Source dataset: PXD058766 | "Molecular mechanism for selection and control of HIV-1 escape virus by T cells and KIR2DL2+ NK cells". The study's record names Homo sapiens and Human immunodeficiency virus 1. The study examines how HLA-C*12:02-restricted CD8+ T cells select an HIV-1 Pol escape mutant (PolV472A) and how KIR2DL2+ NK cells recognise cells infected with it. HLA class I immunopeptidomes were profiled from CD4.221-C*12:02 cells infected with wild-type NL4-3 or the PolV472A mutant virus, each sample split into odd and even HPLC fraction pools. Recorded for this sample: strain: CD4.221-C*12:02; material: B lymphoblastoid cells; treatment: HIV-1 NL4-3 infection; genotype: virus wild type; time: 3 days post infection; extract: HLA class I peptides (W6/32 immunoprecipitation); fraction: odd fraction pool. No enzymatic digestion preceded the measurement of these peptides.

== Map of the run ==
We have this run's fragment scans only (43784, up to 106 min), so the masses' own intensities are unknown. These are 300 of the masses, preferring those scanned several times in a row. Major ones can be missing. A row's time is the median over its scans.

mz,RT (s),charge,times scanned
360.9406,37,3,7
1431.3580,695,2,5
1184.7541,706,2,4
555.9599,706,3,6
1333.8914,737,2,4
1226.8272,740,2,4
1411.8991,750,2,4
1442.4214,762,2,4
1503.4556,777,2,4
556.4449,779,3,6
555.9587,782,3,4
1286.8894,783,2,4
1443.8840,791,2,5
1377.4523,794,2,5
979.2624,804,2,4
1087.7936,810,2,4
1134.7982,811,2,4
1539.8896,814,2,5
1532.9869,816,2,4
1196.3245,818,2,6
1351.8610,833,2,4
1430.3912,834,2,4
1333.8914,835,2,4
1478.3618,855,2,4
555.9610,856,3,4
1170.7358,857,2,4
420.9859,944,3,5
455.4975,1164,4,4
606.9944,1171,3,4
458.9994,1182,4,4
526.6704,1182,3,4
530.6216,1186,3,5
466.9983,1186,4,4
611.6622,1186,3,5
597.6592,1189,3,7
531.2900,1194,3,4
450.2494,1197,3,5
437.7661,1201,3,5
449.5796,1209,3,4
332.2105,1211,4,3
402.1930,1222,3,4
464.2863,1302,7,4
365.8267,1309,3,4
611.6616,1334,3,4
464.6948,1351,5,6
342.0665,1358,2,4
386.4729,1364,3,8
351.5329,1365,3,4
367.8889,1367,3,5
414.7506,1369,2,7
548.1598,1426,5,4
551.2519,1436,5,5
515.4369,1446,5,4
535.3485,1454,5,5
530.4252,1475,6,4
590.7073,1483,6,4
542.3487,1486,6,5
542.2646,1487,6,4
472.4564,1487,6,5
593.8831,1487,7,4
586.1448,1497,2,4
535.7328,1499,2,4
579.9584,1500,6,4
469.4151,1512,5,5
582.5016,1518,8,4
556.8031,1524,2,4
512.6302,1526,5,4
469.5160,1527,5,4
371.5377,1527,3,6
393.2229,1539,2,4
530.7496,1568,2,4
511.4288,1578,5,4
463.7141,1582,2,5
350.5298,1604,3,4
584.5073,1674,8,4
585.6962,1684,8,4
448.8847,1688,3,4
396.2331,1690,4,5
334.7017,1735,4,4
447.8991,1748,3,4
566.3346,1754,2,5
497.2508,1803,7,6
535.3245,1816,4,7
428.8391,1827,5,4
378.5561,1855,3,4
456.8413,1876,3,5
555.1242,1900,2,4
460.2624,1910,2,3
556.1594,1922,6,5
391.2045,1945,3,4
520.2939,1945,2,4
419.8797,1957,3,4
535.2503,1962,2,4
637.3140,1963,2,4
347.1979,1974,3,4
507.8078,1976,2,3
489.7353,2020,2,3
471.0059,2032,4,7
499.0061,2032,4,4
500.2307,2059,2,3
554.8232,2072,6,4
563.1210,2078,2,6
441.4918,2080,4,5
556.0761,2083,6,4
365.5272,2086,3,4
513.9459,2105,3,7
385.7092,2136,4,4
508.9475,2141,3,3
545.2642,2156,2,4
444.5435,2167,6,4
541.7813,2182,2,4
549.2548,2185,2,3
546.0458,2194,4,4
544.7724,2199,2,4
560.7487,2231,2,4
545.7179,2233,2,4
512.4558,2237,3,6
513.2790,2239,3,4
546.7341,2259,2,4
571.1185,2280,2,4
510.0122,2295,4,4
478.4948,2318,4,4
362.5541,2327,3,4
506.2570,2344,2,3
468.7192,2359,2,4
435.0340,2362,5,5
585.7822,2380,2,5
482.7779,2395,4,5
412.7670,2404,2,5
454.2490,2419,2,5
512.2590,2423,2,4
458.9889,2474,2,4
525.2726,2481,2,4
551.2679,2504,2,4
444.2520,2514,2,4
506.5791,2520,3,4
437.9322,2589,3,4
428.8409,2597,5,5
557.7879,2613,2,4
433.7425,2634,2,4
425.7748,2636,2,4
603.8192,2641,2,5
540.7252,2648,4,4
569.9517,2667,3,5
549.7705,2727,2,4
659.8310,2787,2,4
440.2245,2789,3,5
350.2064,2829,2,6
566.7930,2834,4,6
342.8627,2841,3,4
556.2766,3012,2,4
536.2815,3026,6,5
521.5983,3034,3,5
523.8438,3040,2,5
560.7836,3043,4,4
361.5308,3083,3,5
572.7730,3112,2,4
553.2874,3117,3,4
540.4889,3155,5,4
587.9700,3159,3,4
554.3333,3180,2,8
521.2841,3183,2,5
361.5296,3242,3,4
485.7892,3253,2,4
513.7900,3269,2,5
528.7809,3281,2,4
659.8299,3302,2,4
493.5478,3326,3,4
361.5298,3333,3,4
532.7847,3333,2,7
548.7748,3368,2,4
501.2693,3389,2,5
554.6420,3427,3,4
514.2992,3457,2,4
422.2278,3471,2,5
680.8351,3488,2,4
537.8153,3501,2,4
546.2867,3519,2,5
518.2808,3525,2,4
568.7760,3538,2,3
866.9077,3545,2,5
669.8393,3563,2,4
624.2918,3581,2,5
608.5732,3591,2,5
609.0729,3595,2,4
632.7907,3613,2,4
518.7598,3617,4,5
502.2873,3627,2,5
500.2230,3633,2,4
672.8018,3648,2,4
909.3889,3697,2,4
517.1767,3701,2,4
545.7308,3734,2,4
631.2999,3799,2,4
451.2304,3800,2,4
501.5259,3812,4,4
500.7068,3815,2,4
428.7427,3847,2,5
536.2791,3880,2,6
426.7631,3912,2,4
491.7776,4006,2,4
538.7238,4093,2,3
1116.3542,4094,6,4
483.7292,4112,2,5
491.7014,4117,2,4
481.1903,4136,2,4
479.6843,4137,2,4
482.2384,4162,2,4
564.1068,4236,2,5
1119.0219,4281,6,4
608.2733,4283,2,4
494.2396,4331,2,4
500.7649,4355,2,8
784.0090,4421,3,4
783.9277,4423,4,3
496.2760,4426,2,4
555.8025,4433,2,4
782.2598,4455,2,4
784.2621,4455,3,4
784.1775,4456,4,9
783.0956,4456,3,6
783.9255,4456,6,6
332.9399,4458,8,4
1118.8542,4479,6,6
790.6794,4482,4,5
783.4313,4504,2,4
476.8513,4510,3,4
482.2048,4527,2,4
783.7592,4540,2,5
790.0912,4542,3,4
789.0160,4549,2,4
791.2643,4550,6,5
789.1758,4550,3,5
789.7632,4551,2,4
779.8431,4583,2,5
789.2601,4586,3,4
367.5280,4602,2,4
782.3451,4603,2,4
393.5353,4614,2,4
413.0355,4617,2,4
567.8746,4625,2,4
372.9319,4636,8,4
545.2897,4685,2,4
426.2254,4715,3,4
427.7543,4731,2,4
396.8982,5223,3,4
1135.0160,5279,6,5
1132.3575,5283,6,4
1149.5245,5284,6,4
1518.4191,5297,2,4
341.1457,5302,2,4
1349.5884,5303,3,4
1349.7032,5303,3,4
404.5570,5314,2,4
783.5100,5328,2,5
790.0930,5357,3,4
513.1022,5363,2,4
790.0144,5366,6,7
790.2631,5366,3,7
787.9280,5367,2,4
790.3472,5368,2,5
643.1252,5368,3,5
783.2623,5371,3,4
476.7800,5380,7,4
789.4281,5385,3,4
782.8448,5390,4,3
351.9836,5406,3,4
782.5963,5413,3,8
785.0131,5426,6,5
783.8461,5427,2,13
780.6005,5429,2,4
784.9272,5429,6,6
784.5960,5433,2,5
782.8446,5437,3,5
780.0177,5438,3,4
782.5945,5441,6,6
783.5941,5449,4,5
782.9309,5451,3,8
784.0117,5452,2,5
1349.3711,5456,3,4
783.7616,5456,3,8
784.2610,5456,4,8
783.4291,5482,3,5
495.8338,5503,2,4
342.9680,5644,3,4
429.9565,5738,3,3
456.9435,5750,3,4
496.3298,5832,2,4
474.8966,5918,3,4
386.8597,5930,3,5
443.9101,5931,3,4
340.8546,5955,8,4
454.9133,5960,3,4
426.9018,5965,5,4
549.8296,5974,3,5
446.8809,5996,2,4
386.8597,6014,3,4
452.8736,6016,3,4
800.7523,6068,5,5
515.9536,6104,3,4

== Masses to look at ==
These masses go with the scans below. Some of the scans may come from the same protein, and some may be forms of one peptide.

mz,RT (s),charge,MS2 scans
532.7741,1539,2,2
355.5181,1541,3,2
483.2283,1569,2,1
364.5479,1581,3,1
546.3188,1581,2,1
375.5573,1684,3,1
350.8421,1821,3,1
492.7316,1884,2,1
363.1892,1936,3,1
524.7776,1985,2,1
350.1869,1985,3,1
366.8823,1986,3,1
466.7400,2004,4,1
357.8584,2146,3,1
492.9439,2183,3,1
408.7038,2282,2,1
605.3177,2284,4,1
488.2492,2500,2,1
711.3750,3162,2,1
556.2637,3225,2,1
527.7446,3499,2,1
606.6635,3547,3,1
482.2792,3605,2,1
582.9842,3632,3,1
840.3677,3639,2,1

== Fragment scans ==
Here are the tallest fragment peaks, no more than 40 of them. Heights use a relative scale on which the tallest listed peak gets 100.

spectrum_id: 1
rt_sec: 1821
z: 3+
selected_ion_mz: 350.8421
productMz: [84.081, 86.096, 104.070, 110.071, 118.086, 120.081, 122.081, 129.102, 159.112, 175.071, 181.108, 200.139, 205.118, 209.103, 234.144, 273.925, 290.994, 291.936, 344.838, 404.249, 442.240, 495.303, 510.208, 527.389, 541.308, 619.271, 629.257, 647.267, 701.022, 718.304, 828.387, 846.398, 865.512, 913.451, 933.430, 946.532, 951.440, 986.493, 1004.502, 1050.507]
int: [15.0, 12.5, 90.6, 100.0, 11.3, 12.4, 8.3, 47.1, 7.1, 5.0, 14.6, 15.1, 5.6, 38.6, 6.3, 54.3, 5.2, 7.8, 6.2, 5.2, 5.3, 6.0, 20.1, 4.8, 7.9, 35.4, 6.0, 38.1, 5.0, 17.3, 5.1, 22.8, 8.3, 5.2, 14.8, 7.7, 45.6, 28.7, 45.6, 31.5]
Peak labels: 84.081 is imm. K-NH3, 110.071 is imm. H, 118.086 is y1, 181.108 is a2, 205.118 is y2, 209.103 is b2, 344.838 is p-H2O+++, 404.249 is y4, 510.208 is b4, 541.308 is y5, 619.271 is a5, 629.257 is b5-H2O, 647.267 is b5, 718.304 is b6, 828.387 is b7-H2O, 846.398 is b7, 913.451 is y8, 933.430 is b8, 1050.507 is p
Best hit: HAWDHAKSV (confident)
From: Nucleolar protein 16 (NOP16, Q9Y3C1)

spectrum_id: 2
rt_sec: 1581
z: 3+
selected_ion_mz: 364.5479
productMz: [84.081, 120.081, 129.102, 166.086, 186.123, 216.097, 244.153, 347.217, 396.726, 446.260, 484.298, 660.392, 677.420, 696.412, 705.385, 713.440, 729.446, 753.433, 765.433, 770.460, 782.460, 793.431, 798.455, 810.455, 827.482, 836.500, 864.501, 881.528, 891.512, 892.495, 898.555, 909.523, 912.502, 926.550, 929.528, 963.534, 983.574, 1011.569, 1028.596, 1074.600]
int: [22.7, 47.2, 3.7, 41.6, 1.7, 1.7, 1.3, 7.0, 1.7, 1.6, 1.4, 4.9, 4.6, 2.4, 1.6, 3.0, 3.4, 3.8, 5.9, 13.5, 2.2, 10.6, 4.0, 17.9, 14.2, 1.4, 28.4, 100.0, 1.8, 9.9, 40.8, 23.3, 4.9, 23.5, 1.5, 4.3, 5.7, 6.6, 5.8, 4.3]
Peak labels: 84.081 is imm. K-NH3, 120.081 is imm. F, 166.086 is y1, 484.298 is b4, 696.412 is b6-NH3, 713.440 is b6, 810.455 is b7-NH3, 827.482 is b7, 892.495 is y7, 898.555 is a8, 909.523 is b8-NH3, 926.550 is b8, 963.534 is y8
Best hit: KARQKTNVF (confident)
From: RNA-binding protein NOB1 (NOB1, Q9ULX3)

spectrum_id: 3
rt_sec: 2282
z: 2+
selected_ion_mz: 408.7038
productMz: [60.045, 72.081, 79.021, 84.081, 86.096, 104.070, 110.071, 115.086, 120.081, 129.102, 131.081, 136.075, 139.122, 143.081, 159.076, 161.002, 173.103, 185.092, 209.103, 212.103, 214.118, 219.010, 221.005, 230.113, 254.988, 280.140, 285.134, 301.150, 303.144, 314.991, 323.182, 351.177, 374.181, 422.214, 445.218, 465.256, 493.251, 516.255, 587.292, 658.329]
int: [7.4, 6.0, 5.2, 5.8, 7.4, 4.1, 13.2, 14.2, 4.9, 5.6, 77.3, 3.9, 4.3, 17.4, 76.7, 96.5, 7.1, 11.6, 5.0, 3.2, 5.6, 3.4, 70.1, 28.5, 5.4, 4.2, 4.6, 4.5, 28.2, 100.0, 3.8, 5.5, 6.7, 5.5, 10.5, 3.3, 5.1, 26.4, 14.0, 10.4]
Peak labels: 60.045 is a1, 72.081 is imm. V, 110.071 is imm. H, 120.081 is imm. F, 131.081 is a2, 159.076 is b2, 214.118 is int. GVG, 280.140 is int. AAH, 285.134 is y2-H2O, 303.144 is y2, 374.181 is y3, 445.218 is y4, 658.329 is y7
Best hit: SAGVGAAHF (fairly confident)
From: Protein GREB1 (GREB1, Q4ZG55)

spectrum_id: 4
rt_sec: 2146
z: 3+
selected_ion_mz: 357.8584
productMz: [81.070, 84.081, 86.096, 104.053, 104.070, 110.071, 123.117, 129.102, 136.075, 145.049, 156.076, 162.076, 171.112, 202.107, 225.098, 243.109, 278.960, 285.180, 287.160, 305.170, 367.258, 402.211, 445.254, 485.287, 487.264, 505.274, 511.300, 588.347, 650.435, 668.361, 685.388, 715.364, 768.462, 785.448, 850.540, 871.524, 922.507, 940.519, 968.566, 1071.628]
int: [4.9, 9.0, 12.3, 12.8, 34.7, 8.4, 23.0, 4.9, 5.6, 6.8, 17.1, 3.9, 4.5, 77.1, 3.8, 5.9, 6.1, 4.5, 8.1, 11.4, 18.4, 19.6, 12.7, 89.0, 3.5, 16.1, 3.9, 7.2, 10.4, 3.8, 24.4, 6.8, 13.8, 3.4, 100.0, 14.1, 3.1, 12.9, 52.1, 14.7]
Peak labels: 86.096 is imm. L/I, 104.053 is imm. M, 110.071 is imm. H, 156.076 is y1, 225.098 is y2-H2O, 243.109 is y2, 922.507 is y8-H2O, 940.519 is y8
Best hit: MTRVIEVSH (fairly confident)
From: Dolichyl-diphosphooligosaccharide--protein glycosyltransferase subunit 1 (RPN1, P04843)

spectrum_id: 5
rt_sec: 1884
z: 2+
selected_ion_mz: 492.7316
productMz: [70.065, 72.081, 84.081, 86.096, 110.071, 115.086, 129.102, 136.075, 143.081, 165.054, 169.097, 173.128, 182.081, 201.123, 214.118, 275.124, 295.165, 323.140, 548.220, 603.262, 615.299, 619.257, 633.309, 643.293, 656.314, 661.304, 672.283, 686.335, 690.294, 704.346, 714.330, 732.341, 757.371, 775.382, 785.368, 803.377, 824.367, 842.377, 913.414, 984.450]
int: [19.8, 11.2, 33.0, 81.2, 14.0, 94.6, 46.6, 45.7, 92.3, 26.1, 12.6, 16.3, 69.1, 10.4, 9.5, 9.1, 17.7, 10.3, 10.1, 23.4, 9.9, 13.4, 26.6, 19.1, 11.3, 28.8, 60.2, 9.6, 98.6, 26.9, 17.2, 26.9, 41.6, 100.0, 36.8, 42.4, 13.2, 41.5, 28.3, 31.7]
Peak labels: 86.096 is imm. L/I, 110.071 is imm. H, 115.086 is a2, 136.075 is imm. Y, 143.081 is b2, 173.128 is int. SL-CO, 182.081 is y1, 201.123 is int. SL, 214.118 is b3, 275.124 is int. HH, 295.165 is y2, 603.262 is b6, 656.314 is y5, 672.283 is b7-H2O, 690.294 is b7, 775.382 is a8, 785.368 is b8-H2O, 803.377 is b8, 824.367 is y7-H2O, 842.377 is y7, 913.414 is y8, 984.450 is p
Best hit: AAADHHSLY (confident)
From: Transcription factor SOX-4 (SOX4, Q06945)

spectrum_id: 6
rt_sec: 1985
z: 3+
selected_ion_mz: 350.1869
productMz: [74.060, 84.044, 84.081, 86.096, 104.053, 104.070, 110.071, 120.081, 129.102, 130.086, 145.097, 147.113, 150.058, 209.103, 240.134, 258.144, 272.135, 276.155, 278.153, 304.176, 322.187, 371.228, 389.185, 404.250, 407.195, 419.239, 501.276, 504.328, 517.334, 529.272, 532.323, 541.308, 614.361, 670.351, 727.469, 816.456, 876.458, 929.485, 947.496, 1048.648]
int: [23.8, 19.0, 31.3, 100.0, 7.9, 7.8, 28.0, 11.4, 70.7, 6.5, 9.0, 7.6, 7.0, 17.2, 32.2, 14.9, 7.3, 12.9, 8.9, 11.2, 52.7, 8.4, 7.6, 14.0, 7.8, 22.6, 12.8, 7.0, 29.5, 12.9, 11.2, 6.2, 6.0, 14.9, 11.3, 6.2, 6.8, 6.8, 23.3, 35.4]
Peak labels: 74.060 is a1, 84.044 is imm. E-H2O, 84.081 is imm. K-NH3, 86.096 is imm. L/I, 104.053 is imm. M, 145.097 is a2, 150.058 is y1, 278.153 is y2, 371.228 is int. IEK, 389.185 is y3-H2O, 407.195 is y3, 501.276 is a5, 529.272 is b5, 876.458 is y7, 929.485 is y8-H2O, 947.496 is y8
Best hit: TAREAIEKM (confident)
From: Transcription factor IIIB 90 kDa subunit (BRF1, Q92994)
Likely interfering peptide: HAIPIIKEK [z=3] - 147.113 is y1, 209.103 is b2, 276.155 is y2, 322.187 is b3, 404.250 is y3, 419.239 is b4, 517.334 is y4, 532.323 is b5, 727.469 is y6

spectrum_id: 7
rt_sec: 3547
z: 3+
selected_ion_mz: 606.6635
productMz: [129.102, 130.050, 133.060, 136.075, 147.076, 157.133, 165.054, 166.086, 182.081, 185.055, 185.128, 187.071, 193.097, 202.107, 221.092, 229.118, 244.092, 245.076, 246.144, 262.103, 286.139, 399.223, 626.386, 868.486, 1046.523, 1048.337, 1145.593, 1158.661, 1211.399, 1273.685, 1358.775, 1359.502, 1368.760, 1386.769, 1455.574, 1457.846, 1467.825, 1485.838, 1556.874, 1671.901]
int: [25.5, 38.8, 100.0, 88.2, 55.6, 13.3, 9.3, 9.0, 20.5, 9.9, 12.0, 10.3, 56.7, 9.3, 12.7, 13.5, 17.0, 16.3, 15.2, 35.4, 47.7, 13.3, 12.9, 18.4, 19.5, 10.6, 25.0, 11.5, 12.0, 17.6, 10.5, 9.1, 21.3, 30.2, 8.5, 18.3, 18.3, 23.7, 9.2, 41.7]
Peak labels: 130.050 is y1-NH3, 147.076 is y1, 187.071 is b2, 229.118 is int. VE, 244.092 is y2-H2O, 245.076 is y2-NH3, 262.103 is y2, 286.139 is b3, 399.223 is b4, 626.386 is b6, 1046.523 is y9-NH3, 1358.775 is a12, 1368.760 is b12-H2O, 1386.769 is b12, 1457.846 is a13, 1467.825 is b13-H2O, 1485.838 is b13, 1556.874 is b14, 1671.901 is b15
Best hit: ADVLKVEVFRQTVADQ (confident)
From: Eukaryotic translation initiation factor 6 (EIF6, P56537)

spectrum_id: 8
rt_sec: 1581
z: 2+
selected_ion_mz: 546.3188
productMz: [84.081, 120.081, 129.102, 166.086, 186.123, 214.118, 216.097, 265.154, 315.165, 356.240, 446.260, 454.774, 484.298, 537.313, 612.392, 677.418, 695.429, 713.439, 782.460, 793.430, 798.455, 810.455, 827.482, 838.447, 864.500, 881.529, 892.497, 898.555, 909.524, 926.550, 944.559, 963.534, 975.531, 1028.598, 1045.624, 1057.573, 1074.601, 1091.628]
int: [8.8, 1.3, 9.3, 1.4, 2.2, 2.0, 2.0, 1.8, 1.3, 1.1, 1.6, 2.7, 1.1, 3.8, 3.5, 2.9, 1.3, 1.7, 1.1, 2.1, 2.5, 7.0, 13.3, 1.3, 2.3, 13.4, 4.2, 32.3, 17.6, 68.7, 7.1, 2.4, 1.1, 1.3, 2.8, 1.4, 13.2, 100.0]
The same neutral mass as scan 2, in a different charge state and at about the same time. The peaks in common include that scan's b4, b6, b7, b8, y1, y7 and y8.
Peak labels: 84.081 is imm. K-NH3, 120.081 is imm. F, 166.086 is y1, 265.154 is y2, 315.165 is int. TNV, 356.240 is b3, 454.774 is b8-H2O++, 484.298 is b4, 537.313 is p-H2O++, 612.392 is b5, 695.429 is b6-H2O, 713.439 is b6, 810.455 is b7-NH3, 827.482 is b7, 892.497 is y7, 898.555 is a8, 909.524 is b8-NH3, 926.550 is b8, 963.534 is y8, 1091.628 is p
Best hit: KARQKTNVF (confident)
From: RNA-binding protein NOB1 (NOB1, Q9ULX3)

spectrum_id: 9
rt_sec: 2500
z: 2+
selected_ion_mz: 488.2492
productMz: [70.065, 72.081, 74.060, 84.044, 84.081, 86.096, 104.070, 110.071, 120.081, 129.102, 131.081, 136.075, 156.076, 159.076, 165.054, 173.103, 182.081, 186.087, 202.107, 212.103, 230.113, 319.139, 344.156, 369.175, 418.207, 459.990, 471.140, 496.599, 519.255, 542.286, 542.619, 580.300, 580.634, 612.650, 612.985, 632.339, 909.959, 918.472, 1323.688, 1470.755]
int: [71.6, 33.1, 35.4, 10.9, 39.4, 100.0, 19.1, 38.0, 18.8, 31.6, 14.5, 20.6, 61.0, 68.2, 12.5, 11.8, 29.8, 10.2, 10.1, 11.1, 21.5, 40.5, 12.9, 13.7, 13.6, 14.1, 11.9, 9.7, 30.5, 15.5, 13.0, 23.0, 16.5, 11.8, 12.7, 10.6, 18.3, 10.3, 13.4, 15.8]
Peak labels: 72.081 is imm. V, 74.060 is a1, 86.096 is imm. L/I, 110.071 is imm. H, 131.081 is a2, 136.075 is imm. Y, 156.076 is y1, 159.076 is b2, 186.087 is int. AN, 212.103 is b3-H2O, 230.113 is b3, 319.139 is y2, 344.156 is b4, 418.207 is y3, 519.255 is y4, 632.339 is y5
Best hit: TGANITVYH (confident)
From: DNA-dependent metalloprotease SPRTN (SPRTN, Q9H040)

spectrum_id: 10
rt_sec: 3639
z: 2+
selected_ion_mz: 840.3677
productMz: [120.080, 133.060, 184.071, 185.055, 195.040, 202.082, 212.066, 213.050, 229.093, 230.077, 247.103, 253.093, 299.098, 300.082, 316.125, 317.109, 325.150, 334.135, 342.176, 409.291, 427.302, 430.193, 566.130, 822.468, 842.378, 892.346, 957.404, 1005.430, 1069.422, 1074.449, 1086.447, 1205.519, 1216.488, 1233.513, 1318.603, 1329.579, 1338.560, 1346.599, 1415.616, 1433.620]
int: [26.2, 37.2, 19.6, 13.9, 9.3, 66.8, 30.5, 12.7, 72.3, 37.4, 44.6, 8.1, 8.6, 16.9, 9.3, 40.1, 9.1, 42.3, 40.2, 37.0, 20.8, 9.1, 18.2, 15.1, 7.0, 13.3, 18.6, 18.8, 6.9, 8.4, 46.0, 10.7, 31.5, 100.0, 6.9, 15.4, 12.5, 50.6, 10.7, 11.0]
Peak labels: 120.080 is imm. F, 133.060 is y1, 184.071 is int. SN-H2O, 202.082 is int. SN, 212.066 is b2-NH3, 229.093 is b2, 230.077 is y2-NH3, 247.103 is y2, 253.093 is int. HD, 316.125 is y3-H2O, 317.109 is y3-NH3, 325.150 is b3-NH3, 334.135 is y3, 342.176 is b3, 430.193 is y4-NH3, 842.378 is b7, 957.404 is b8, 1069.422 is b9-NH3, 1086.447 is b9, 1205.519 is a10, 1216.488 is b10-NH3, 1233.513 is b10, 1318.603 is a11, 1329.579 is b11-NH3, 1338.560 is y11, 1346.599 is b11, 1415.616 is b12-H2O, 1433.620 is b12
Best hit: NNLSFEHDEFLSNN (confident)
From: Transmembrane protein 200A (TMEM200A, Q86VY9)

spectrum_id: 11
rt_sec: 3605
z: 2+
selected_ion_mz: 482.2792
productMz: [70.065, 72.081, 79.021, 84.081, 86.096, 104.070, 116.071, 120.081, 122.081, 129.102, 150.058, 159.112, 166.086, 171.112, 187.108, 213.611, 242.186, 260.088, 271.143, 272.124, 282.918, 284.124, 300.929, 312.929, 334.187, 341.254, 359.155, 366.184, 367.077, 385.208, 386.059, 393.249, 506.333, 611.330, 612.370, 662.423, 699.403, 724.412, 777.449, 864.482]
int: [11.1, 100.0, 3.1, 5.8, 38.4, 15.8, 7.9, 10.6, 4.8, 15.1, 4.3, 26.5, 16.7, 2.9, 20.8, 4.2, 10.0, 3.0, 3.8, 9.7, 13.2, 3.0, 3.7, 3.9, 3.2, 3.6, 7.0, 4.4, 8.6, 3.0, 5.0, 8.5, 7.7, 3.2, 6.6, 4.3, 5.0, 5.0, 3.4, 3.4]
Peak labels: 72.081 is imm. V, 84.081 is imm. K-NH3, 86.096 is imm. L/I, 120.081 is imm. F, 159.112 is a2, 166.086 is y1, 187.108 is b2, 242.186 is int. IK, 260.088 is int. SDG, 272.124 is int. DGV, 284.124 is b3-H2O, 341.254 is int. VIK, 359.155 is b4, 385.208 is int. DGVI, 393.249 is y3, 506.333 is y4, 662.423 is y6, 699.403 is b7, 777.449 is y7, 864.482 is y8
Best hit: VSDGVIKVF (confident)
From: Cofilin-1 (CFL1, P23528)

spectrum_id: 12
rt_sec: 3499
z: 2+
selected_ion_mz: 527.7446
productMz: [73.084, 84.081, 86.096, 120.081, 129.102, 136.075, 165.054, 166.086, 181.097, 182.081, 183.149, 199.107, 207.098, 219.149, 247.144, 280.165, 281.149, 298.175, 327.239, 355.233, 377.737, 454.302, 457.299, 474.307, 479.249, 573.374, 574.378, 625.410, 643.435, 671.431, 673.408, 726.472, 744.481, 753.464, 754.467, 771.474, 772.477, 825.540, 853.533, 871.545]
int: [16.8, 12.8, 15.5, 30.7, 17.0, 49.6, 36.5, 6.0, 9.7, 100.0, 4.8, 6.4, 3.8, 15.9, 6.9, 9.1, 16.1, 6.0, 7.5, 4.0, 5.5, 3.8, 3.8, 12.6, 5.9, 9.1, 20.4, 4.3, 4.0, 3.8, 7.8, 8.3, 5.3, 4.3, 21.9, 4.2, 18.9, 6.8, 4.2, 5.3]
Peak labels: 120.081 is imm. F, 166.086 is y1
Best hit: AVRDMMANF (tentative)
From: Ribosome quality control complex subunit TCF25 (TCF25, Q9BQ70), if the peptide is right

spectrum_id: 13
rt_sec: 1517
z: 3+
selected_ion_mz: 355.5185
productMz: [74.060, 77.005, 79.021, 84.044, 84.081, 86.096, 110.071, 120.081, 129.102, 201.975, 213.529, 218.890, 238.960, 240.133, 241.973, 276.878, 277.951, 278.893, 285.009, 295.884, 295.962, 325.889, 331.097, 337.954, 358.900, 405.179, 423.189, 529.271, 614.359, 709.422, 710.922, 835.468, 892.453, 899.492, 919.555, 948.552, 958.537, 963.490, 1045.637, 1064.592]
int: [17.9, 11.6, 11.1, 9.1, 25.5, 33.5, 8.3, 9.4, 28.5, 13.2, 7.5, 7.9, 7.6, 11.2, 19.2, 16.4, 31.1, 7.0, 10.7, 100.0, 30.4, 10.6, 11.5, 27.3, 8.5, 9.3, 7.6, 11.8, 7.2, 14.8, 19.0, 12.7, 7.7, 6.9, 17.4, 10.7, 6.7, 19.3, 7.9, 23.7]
Relative to scan 6, the neutral mass is about 15.99 Da heavier. Recurring here: scan 6's b5. Shifted by that mass: scan 6's y3 to 423.189, y7 to 892.453, y8 to 963.490.
Peak labels: 74.060 is a1, 84.044 is imm. E-H2O, 84.081 is imm. K-NH3, 86.096 is imm. L/I, 405.179 is y3-H2O, 423.189 is y3, 529.271 is b5, 892.453 is y7, 899.492 is b8, 963.490 is y8
Best hit: TAREAIEKM(+15.99) (confident)
From: Transcription factor IIIB 90 kDa subunit (BRF1, Q92994)

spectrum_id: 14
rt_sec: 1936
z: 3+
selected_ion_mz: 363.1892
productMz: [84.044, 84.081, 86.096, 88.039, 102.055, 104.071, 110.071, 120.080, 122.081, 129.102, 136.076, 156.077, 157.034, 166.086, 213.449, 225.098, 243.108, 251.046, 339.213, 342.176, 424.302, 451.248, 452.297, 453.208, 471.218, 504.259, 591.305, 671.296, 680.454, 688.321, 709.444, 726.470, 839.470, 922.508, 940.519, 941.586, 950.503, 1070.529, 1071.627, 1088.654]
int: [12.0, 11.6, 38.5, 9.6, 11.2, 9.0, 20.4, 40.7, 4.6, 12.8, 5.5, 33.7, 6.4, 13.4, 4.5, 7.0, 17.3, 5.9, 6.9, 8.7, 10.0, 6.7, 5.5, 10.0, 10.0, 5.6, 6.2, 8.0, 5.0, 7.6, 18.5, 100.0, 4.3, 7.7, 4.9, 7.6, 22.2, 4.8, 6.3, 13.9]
Against scan 4, this peptide measures about 15.99 Da heavier. Recurring here: scan 4's y1, y2 and y8.
Peak labels: 84.044 is imm. E-H2O, 86.096 is imm. L/I, 102.055 is imm. E, 110.071 is imm. H, 156.077 is y1, 225.098 is y2-H2O, 243.108 is y2, 342.176 is y3, 453.208 is y4-H2O, 471.218 is y4, 504.259 is b4, 839.470 is y7, 922.508 is y8-H2O, 940.519 is y8
Best hit: M(+15.99)TRVIEVSH (confident)
From: Dolichyl-diphosphooligosaccharide--protein glycosyltransferase subunit 1 (RPN1, P04843)

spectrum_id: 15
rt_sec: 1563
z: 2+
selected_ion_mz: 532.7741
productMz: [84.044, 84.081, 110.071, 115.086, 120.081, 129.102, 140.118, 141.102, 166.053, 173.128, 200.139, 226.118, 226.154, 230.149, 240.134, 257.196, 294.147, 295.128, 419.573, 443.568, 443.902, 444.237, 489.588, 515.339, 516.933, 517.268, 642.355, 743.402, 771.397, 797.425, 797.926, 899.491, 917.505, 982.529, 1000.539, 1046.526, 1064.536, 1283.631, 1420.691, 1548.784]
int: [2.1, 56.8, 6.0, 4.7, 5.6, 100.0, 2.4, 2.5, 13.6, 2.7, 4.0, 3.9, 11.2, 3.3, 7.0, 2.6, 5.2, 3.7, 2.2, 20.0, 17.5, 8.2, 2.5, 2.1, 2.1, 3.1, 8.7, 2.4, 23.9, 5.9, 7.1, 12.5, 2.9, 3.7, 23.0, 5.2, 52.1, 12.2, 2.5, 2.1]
Peak labels: 84.044 is imm. E-H2O, 84.081 is imm. K-NH3, 166.053 is y1, 230.149 is y2-CH4SO, 294.147 is y2, 642.355 is b6, 743.402 is a7, 771.397 is b7, 899.491 is b8, 1064.536 is p
Best hit: TAREAIEKM(+15.99) (fairly confident)
From: Transcription factor IIIB 90 kDa subunit (BRF1, Q92994)

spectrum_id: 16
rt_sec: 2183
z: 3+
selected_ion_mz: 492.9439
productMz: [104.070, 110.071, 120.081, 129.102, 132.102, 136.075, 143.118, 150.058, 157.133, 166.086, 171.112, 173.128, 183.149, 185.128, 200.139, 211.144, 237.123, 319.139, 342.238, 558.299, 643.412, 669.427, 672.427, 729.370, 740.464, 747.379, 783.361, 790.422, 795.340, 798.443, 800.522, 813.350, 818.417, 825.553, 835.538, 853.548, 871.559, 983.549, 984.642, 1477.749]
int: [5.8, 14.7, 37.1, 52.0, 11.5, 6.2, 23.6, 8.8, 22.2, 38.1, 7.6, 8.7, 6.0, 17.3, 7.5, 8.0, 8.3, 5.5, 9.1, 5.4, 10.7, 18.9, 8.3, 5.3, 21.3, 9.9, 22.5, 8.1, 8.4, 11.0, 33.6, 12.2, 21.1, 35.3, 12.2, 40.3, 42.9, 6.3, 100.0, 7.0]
Peak labels: 120.081 is imm. F, 157.133 is a2, 166.086 is y1, 185.128 is b2, 790.422 is y8-NH3, 798.443 is b9
Best hit: IAKQATGGAAKVSQF (tentative)
From: Spartin (SPART, Q8N0X7), if the peptide is right
Likely interfering peptide: IAKKTTPLL [z=2] - 132.102 is y1, 342.238 is y3, 643.412 is b6, 672.427 is y6, 740.464 is b7, 800.522 is y7, 853.548 is b8, 871.559 is y8

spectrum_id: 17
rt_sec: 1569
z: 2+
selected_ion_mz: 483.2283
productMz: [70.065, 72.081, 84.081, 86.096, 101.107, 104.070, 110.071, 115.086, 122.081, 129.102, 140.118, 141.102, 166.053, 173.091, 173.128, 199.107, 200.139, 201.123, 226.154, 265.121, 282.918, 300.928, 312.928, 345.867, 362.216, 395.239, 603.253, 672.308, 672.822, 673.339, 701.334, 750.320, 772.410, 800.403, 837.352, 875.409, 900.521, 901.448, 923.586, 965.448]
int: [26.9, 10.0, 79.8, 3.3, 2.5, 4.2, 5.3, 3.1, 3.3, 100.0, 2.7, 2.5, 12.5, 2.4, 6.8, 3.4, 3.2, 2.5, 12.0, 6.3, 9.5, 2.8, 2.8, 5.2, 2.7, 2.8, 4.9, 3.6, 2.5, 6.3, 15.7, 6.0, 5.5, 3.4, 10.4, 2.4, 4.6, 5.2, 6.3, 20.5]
Peak labels: 72.081 is imm. V, 84.081 is imm. K-NH3, 101.107 is a1, 110.071 is imm. H, 166.053 is y1, 199.107 is b2-NH3, 201.123 is y2-CH4SO, 265.121 is y2, 603.253 is y6, 673.339 is a7, 701.334 is b7, 750.320 is y7, 772.410 is a8, 800.403 is b8, 837.352 is y8, 965.448 is p
Best hit: KSFGGSHVM(+15.99) (confident)
From: Ras GTPase-activating protein 4 (RASA4, O43374) (or a close relative)

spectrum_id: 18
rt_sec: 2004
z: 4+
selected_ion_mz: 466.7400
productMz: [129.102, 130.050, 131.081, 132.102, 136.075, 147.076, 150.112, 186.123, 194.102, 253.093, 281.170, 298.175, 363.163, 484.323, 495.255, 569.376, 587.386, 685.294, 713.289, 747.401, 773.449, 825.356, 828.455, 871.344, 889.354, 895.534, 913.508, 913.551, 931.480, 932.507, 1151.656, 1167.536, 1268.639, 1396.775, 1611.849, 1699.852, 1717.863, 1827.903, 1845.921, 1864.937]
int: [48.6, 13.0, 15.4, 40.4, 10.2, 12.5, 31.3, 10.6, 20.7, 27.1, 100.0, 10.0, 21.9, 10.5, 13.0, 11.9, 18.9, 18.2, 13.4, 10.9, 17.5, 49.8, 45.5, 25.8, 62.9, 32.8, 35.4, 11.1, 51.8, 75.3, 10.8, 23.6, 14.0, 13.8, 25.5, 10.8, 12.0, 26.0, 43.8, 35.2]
Peak labels: 130.050 is y1-NH3, 136.075 is imm. Y, 147.076 is y1, 253.093 is b2, 495.255 is y4, 685.294 is a5, 713.289 is b5, 1151.656 is y9, 1268.639 is b9, 1611.849 is y12, 1699.852 is b13-H2O, 1717.863 is b13
Best hit: DHHWHLWKKTYGKQ (fairly confident)
From: Cathepsin S (CTSS, P25774)

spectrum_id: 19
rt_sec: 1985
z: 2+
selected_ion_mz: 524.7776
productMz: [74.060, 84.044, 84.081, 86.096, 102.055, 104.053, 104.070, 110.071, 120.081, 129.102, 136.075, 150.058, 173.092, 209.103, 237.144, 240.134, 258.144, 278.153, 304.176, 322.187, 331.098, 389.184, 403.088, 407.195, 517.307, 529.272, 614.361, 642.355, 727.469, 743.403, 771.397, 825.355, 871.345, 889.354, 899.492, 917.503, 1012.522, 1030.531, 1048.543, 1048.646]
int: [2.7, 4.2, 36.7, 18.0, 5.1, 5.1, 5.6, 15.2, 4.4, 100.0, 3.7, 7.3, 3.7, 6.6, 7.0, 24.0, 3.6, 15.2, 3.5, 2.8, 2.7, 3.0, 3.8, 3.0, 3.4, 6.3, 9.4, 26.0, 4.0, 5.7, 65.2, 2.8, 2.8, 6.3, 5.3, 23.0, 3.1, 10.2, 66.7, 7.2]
Same neutral mass as scan 6, in a different charge state and at about the same time. The peaks in common include scan 6's b5, y1, y2 and y3.
Peak labels: 74.060 is a1, 84.044 is imm. E-H2O, 84.081 is imm. K-NH3, 86.096 is imm. L/I, 102.055 is imm. E, 104.053 is imm. M, 150.058 is y1, 173.092 is b2, 278.153 is y2, 389.184 is y3-H2O, 407.195 is y3, 529.272 is b5, 614.361 is a6, 642.355 is b6, 743.403 is a7, 771.397 is b7, 899.492 is b8, 1048.543 is p
Best hit: TAREAIEKM (confident)
From: Transcription factor IIIB 90 kDa subunit (BRF1, Q92994)

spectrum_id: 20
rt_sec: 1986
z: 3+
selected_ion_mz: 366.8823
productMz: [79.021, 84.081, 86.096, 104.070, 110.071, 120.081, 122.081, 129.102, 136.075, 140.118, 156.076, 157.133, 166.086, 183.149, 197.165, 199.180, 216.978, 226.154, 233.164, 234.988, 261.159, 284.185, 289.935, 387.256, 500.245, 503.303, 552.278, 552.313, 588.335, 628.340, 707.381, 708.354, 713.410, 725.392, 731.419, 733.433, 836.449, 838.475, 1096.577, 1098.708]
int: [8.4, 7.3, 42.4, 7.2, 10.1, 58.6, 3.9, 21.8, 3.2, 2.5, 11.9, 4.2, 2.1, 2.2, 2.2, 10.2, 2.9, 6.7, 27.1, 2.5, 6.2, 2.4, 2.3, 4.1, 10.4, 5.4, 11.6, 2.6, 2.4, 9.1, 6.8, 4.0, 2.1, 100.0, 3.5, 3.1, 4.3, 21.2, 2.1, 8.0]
Peak labels: 84.081 is imm. K-NH3, 86.096 is imm. L/I, 110.071 is imm. H, 120.081 is imm. F, 156.076 is y1, 226.154 is int. PK, 233.164 is a2, 261.159 is b2, 500.245 is y4, 628.340 is y5, 707.381 is y6-H2O, 725.392 is y6, 838.475 is y7
Best hit: FIIPKSKEH (confident)
From: Protein GREB1 (GREB1, Q4ZG55)

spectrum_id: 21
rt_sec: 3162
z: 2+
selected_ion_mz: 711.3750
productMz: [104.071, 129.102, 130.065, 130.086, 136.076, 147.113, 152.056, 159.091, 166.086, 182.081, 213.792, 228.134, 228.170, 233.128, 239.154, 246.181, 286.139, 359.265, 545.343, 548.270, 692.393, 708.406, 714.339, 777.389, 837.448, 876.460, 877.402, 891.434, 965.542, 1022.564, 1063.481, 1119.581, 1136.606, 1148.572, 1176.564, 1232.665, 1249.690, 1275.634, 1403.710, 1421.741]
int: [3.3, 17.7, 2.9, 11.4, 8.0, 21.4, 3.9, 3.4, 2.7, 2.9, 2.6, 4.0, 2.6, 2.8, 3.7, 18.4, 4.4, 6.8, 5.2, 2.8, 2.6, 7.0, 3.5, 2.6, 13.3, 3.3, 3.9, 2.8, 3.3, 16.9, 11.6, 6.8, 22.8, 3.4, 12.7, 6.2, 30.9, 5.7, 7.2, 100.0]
Peak labels: 129.102 is y1-H2O, 130.086 is y1-NH3, 136.076 is imm. Y, 147.113 is y1, 159.091 is imm. W, 228.134 is int. LN, 228.170 is y2-H2O, 246.181 is y2, 286.139 is b3, 359.265 is y3, 545.343 is y4, 708.406 is y5, 714.339 is b7, 837.448 is y6, 877.402 is b8, 965.542 is y7, 1022.564 is y8, 1063.481 is b9, 1119.581 is y9-NH3, 1136.606 is y9, 1148.572 is a10, 1176.564 is b10, 1232.665 is y10-NH3, 1249.690 is y10, 1275.634 is b11, 1421.741 is p
Best hit: GDLNGKEYWLVK (confident)
From: Cathepsin S (CTSS, P25774)

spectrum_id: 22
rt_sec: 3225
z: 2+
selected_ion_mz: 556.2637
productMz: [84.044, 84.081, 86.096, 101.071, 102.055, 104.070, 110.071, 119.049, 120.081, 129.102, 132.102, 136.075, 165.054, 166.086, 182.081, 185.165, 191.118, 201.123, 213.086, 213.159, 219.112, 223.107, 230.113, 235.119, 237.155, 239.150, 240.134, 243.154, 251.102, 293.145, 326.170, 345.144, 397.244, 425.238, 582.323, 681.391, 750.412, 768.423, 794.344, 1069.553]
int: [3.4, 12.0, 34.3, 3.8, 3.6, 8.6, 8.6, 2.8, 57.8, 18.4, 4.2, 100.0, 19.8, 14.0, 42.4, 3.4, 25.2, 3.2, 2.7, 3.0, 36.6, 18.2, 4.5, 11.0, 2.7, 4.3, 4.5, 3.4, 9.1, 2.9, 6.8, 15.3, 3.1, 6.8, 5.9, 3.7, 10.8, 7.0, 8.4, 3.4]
Peak labels: 110.071 is imm. H, 120.081 is imm. F, 136.075 is imm. Y, 182.081 is y1, 191.118 is a2, 219.112 is b2, 235.119 is int. PH, 794.344 is y6
Best hit: FAVPHTYNY (fairly confident)
From: Semaphorin-4F (SEMA4F, O95754)

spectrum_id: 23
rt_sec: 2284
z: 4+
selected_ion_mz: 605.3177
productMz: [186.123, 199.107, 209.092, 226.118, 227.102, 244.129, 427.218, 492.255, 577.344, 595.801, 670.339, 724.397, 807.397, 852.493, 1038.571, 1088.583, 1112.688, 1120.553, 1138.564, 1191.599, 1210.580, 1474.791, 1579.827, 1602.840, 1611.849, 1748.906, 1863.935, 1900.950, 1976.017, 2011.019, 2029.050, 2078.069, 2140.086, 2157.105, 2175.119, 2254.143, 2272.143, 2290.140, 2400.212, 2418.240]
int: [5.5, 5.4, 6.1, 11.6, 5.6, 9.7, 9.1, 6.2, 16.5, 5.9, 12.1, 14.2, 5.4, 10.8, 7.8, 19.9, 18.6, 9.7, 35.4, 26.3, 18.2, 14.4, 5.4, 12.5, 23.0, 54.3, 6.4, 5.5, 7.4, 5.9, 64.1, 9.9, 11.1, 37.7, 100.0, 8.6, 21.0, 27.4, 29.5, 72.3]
Peak labels: 186.123 is int. GK, 199.107 is int. PT, 226.118 is b2-H2O, 227.102 is b2-NH3, 244.129 is b2, 427.218 is int. DPTL, 670.339 is b6, 724.397 is y6, 807.397 is b7, 852.493 is y7, 1038.571 is y8, 1474.791 is y11, 1611.849 is y12, 1748.906 is y13, 1863.935 is y14, 2078.069 is y16, 2157.105 is y17-H2O, 2175.119 is y17, 2254.143 is b18-H2O, 2290.140 is y18, 2418.240 is p
Best hit: KDPTLDHHWHLWKKTYGKQ (confident)
From: Cathepsin S (CTSS, P25774)

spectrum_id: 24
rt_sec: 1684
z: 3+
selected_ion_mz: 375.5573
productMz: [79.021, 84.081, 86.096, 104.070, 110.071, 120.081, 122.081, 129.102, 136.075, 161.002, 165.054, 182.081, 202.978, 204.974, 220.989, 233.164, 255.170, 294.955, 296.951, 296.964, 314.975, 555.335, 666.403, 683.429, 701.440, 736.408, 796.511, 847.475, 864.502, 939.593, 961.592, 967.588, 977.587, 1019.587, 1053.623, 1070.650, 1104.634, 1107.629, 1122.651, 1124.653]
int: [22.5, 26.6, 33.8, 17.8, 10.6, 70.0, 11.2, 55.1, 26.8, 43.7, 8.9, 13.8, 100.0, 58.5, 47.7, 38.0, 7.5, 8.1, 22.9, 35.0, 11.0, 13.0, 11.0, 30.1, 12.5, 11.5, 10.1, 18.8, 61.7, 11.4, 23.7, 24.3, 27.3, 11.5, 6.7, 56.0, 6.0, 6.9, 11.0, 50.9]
Peak labels: 84.081 is imm. K-NH3, 86.096 is imm. L/I, 120.081 is imm. F, 136.075 is imm. Y, 182.081 is y1, 233.164 is a2, 736.408 is y6, 847.475 is y7-NH3, 864.502 is y7, 977.587 is y8, 1124.653 is p
Best hit: FIKQRAAKY (fairly confident)
From: Histone acetyltransferase p300 (EP300, Q09472)

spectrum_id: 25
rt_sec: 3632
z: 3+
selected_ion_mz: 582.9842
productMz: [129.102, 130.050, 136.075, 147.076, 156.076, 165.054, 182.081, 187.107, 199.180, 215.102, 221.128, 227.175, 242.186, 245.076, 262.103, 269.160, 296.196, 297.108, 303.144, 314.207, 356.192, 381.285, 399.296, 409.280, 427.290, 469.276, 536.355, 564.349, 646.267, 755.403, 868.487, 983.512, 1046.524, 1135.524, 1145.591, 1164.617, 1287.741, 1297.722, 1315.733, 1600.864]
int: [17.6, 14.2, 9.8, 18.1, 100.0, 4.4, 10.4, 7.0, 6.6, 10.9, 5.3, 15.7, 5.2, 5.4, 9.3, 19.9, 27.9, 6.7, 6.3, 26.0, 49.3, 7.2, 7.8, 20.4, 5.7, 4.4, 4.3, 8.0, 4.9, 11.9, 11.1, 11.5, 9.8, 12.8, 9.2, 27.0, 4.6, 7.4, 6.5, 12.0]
Compared with scan 7, the neutral mass is about 71.04 Da lighter. The peaks in common include that scan's y1 and y2. Moved by the same mass: scan 7's b3 to 215.102 (b2 here), b12 to 1315.733 (b11 here), b15 to 1600.864 (b14 here).
Peak labels: 130.050 is y1-NH3, 147.076 is y1, 187.107 is a2, 215.102 is b2, 245.076 is y2-NH3, 262.103 is y2, 1046.524 is y9-NH3, 1287.741 is a11, 1297.722 is b11-H2O, 1315.733 is b11, 1600.864 is b14
Best hit: DVLKVEVFRQTVADQ (fairly confident)
From: Eukaryotic translation initiation factor 6 (EIF6, P56537)

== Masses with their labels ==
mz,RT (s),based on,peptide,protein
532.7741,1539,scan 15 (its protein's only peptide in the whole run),TAREAIEKM(+15.99),BRF1 (rests on one peptide)
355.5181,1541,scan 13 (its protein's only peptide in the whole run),TAREAIEKM(+15.99),BRF1 (rests on one peptide)
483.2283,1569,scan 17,KSFGGSHVM(+15.99),RASA4 (or a close relative)
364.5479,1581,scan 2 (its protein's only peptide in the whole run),KARQKTNVF,NOB1 (rests on one peptide)
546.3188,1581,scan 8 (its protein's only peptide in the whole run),KARQKTNVF,NOB1 (rests on one peptide)
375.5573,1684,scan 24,FIKQRAAKY,EP300
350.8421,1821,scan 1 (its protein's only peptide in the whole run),HAWDHAKSV,NOP16 (rests on one peptide)
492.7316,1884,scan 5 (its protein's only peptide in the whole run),AAADHHSLY,SOX4 (rests on one peptide)
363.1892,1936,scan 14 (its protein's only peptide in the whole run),M(+15.99)TRVIEVSH,RPN1 (rests on one peptide)
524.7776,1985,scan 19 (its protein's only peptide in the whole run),TAREAIEKM,BRF1 (rests on one peptide)
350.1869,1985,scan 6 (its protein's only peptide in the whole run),TAREAIEKM,BRF1 (rests on one peptide)
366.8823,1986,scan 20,FIIPKSKEH,GREB1
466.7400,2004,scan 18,DHHWHLWKKTYGKQ,CTSS
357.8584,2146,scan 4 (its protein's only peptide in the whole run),MTRVIEVSH,RPN1 (rests on one peptide)
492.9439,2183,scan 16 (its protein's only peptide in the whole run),IAKQATGGAAKVSQF (uncertain),"SPART, if the peptide is right (rests on one peptide)"
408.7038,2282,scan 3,SAGVGAAHF,GREB1
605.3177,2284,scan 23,KDPTLDHHWHLWKKTYGKQ,CTSS
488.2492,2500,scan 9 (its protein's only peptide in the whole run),TGANITVYH,SPRTN (rests on one peptide)
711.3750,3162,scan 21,GDLNGKEYWLVK,CTSS
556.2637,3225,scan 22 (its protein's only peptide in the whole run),FAVPHTYNY,SEMA4F (rests on one peptide)
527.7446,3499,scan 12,AVRDMMANF (uncertain),"TCF25, if the peptide is right"
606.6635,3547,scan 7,ADVLKVEVFRQTVADQ,EIF6
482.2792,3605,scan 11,VSDGVIKVF,CFL1
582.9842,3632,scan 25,DVLKVEVFRQTVADQ,EIF6
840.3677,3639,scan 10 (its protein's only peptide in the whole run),NNLSFEHDEFLSNN,TMEM200A (rests on one peptide)

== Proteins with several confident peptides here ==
- Scans 3 and 20: 2 peptides of Protein GREB1 (GREB1, Q4ZG55). These scans cover residues 1507-1515 and 1602-1610 of its 1949 residues.
- Scans 7 and 25: 2 peptides of Eukaryotic translation initiation factor 6 (EIF6, P56537). These scans cover residues 130-145 of its 245 residues.
- Scans 18, 21 and 23: 3 peptides of Cathepsin S (CTSS, P25774). These scans cover residues 20-38 and 286-297 of its 331 residues.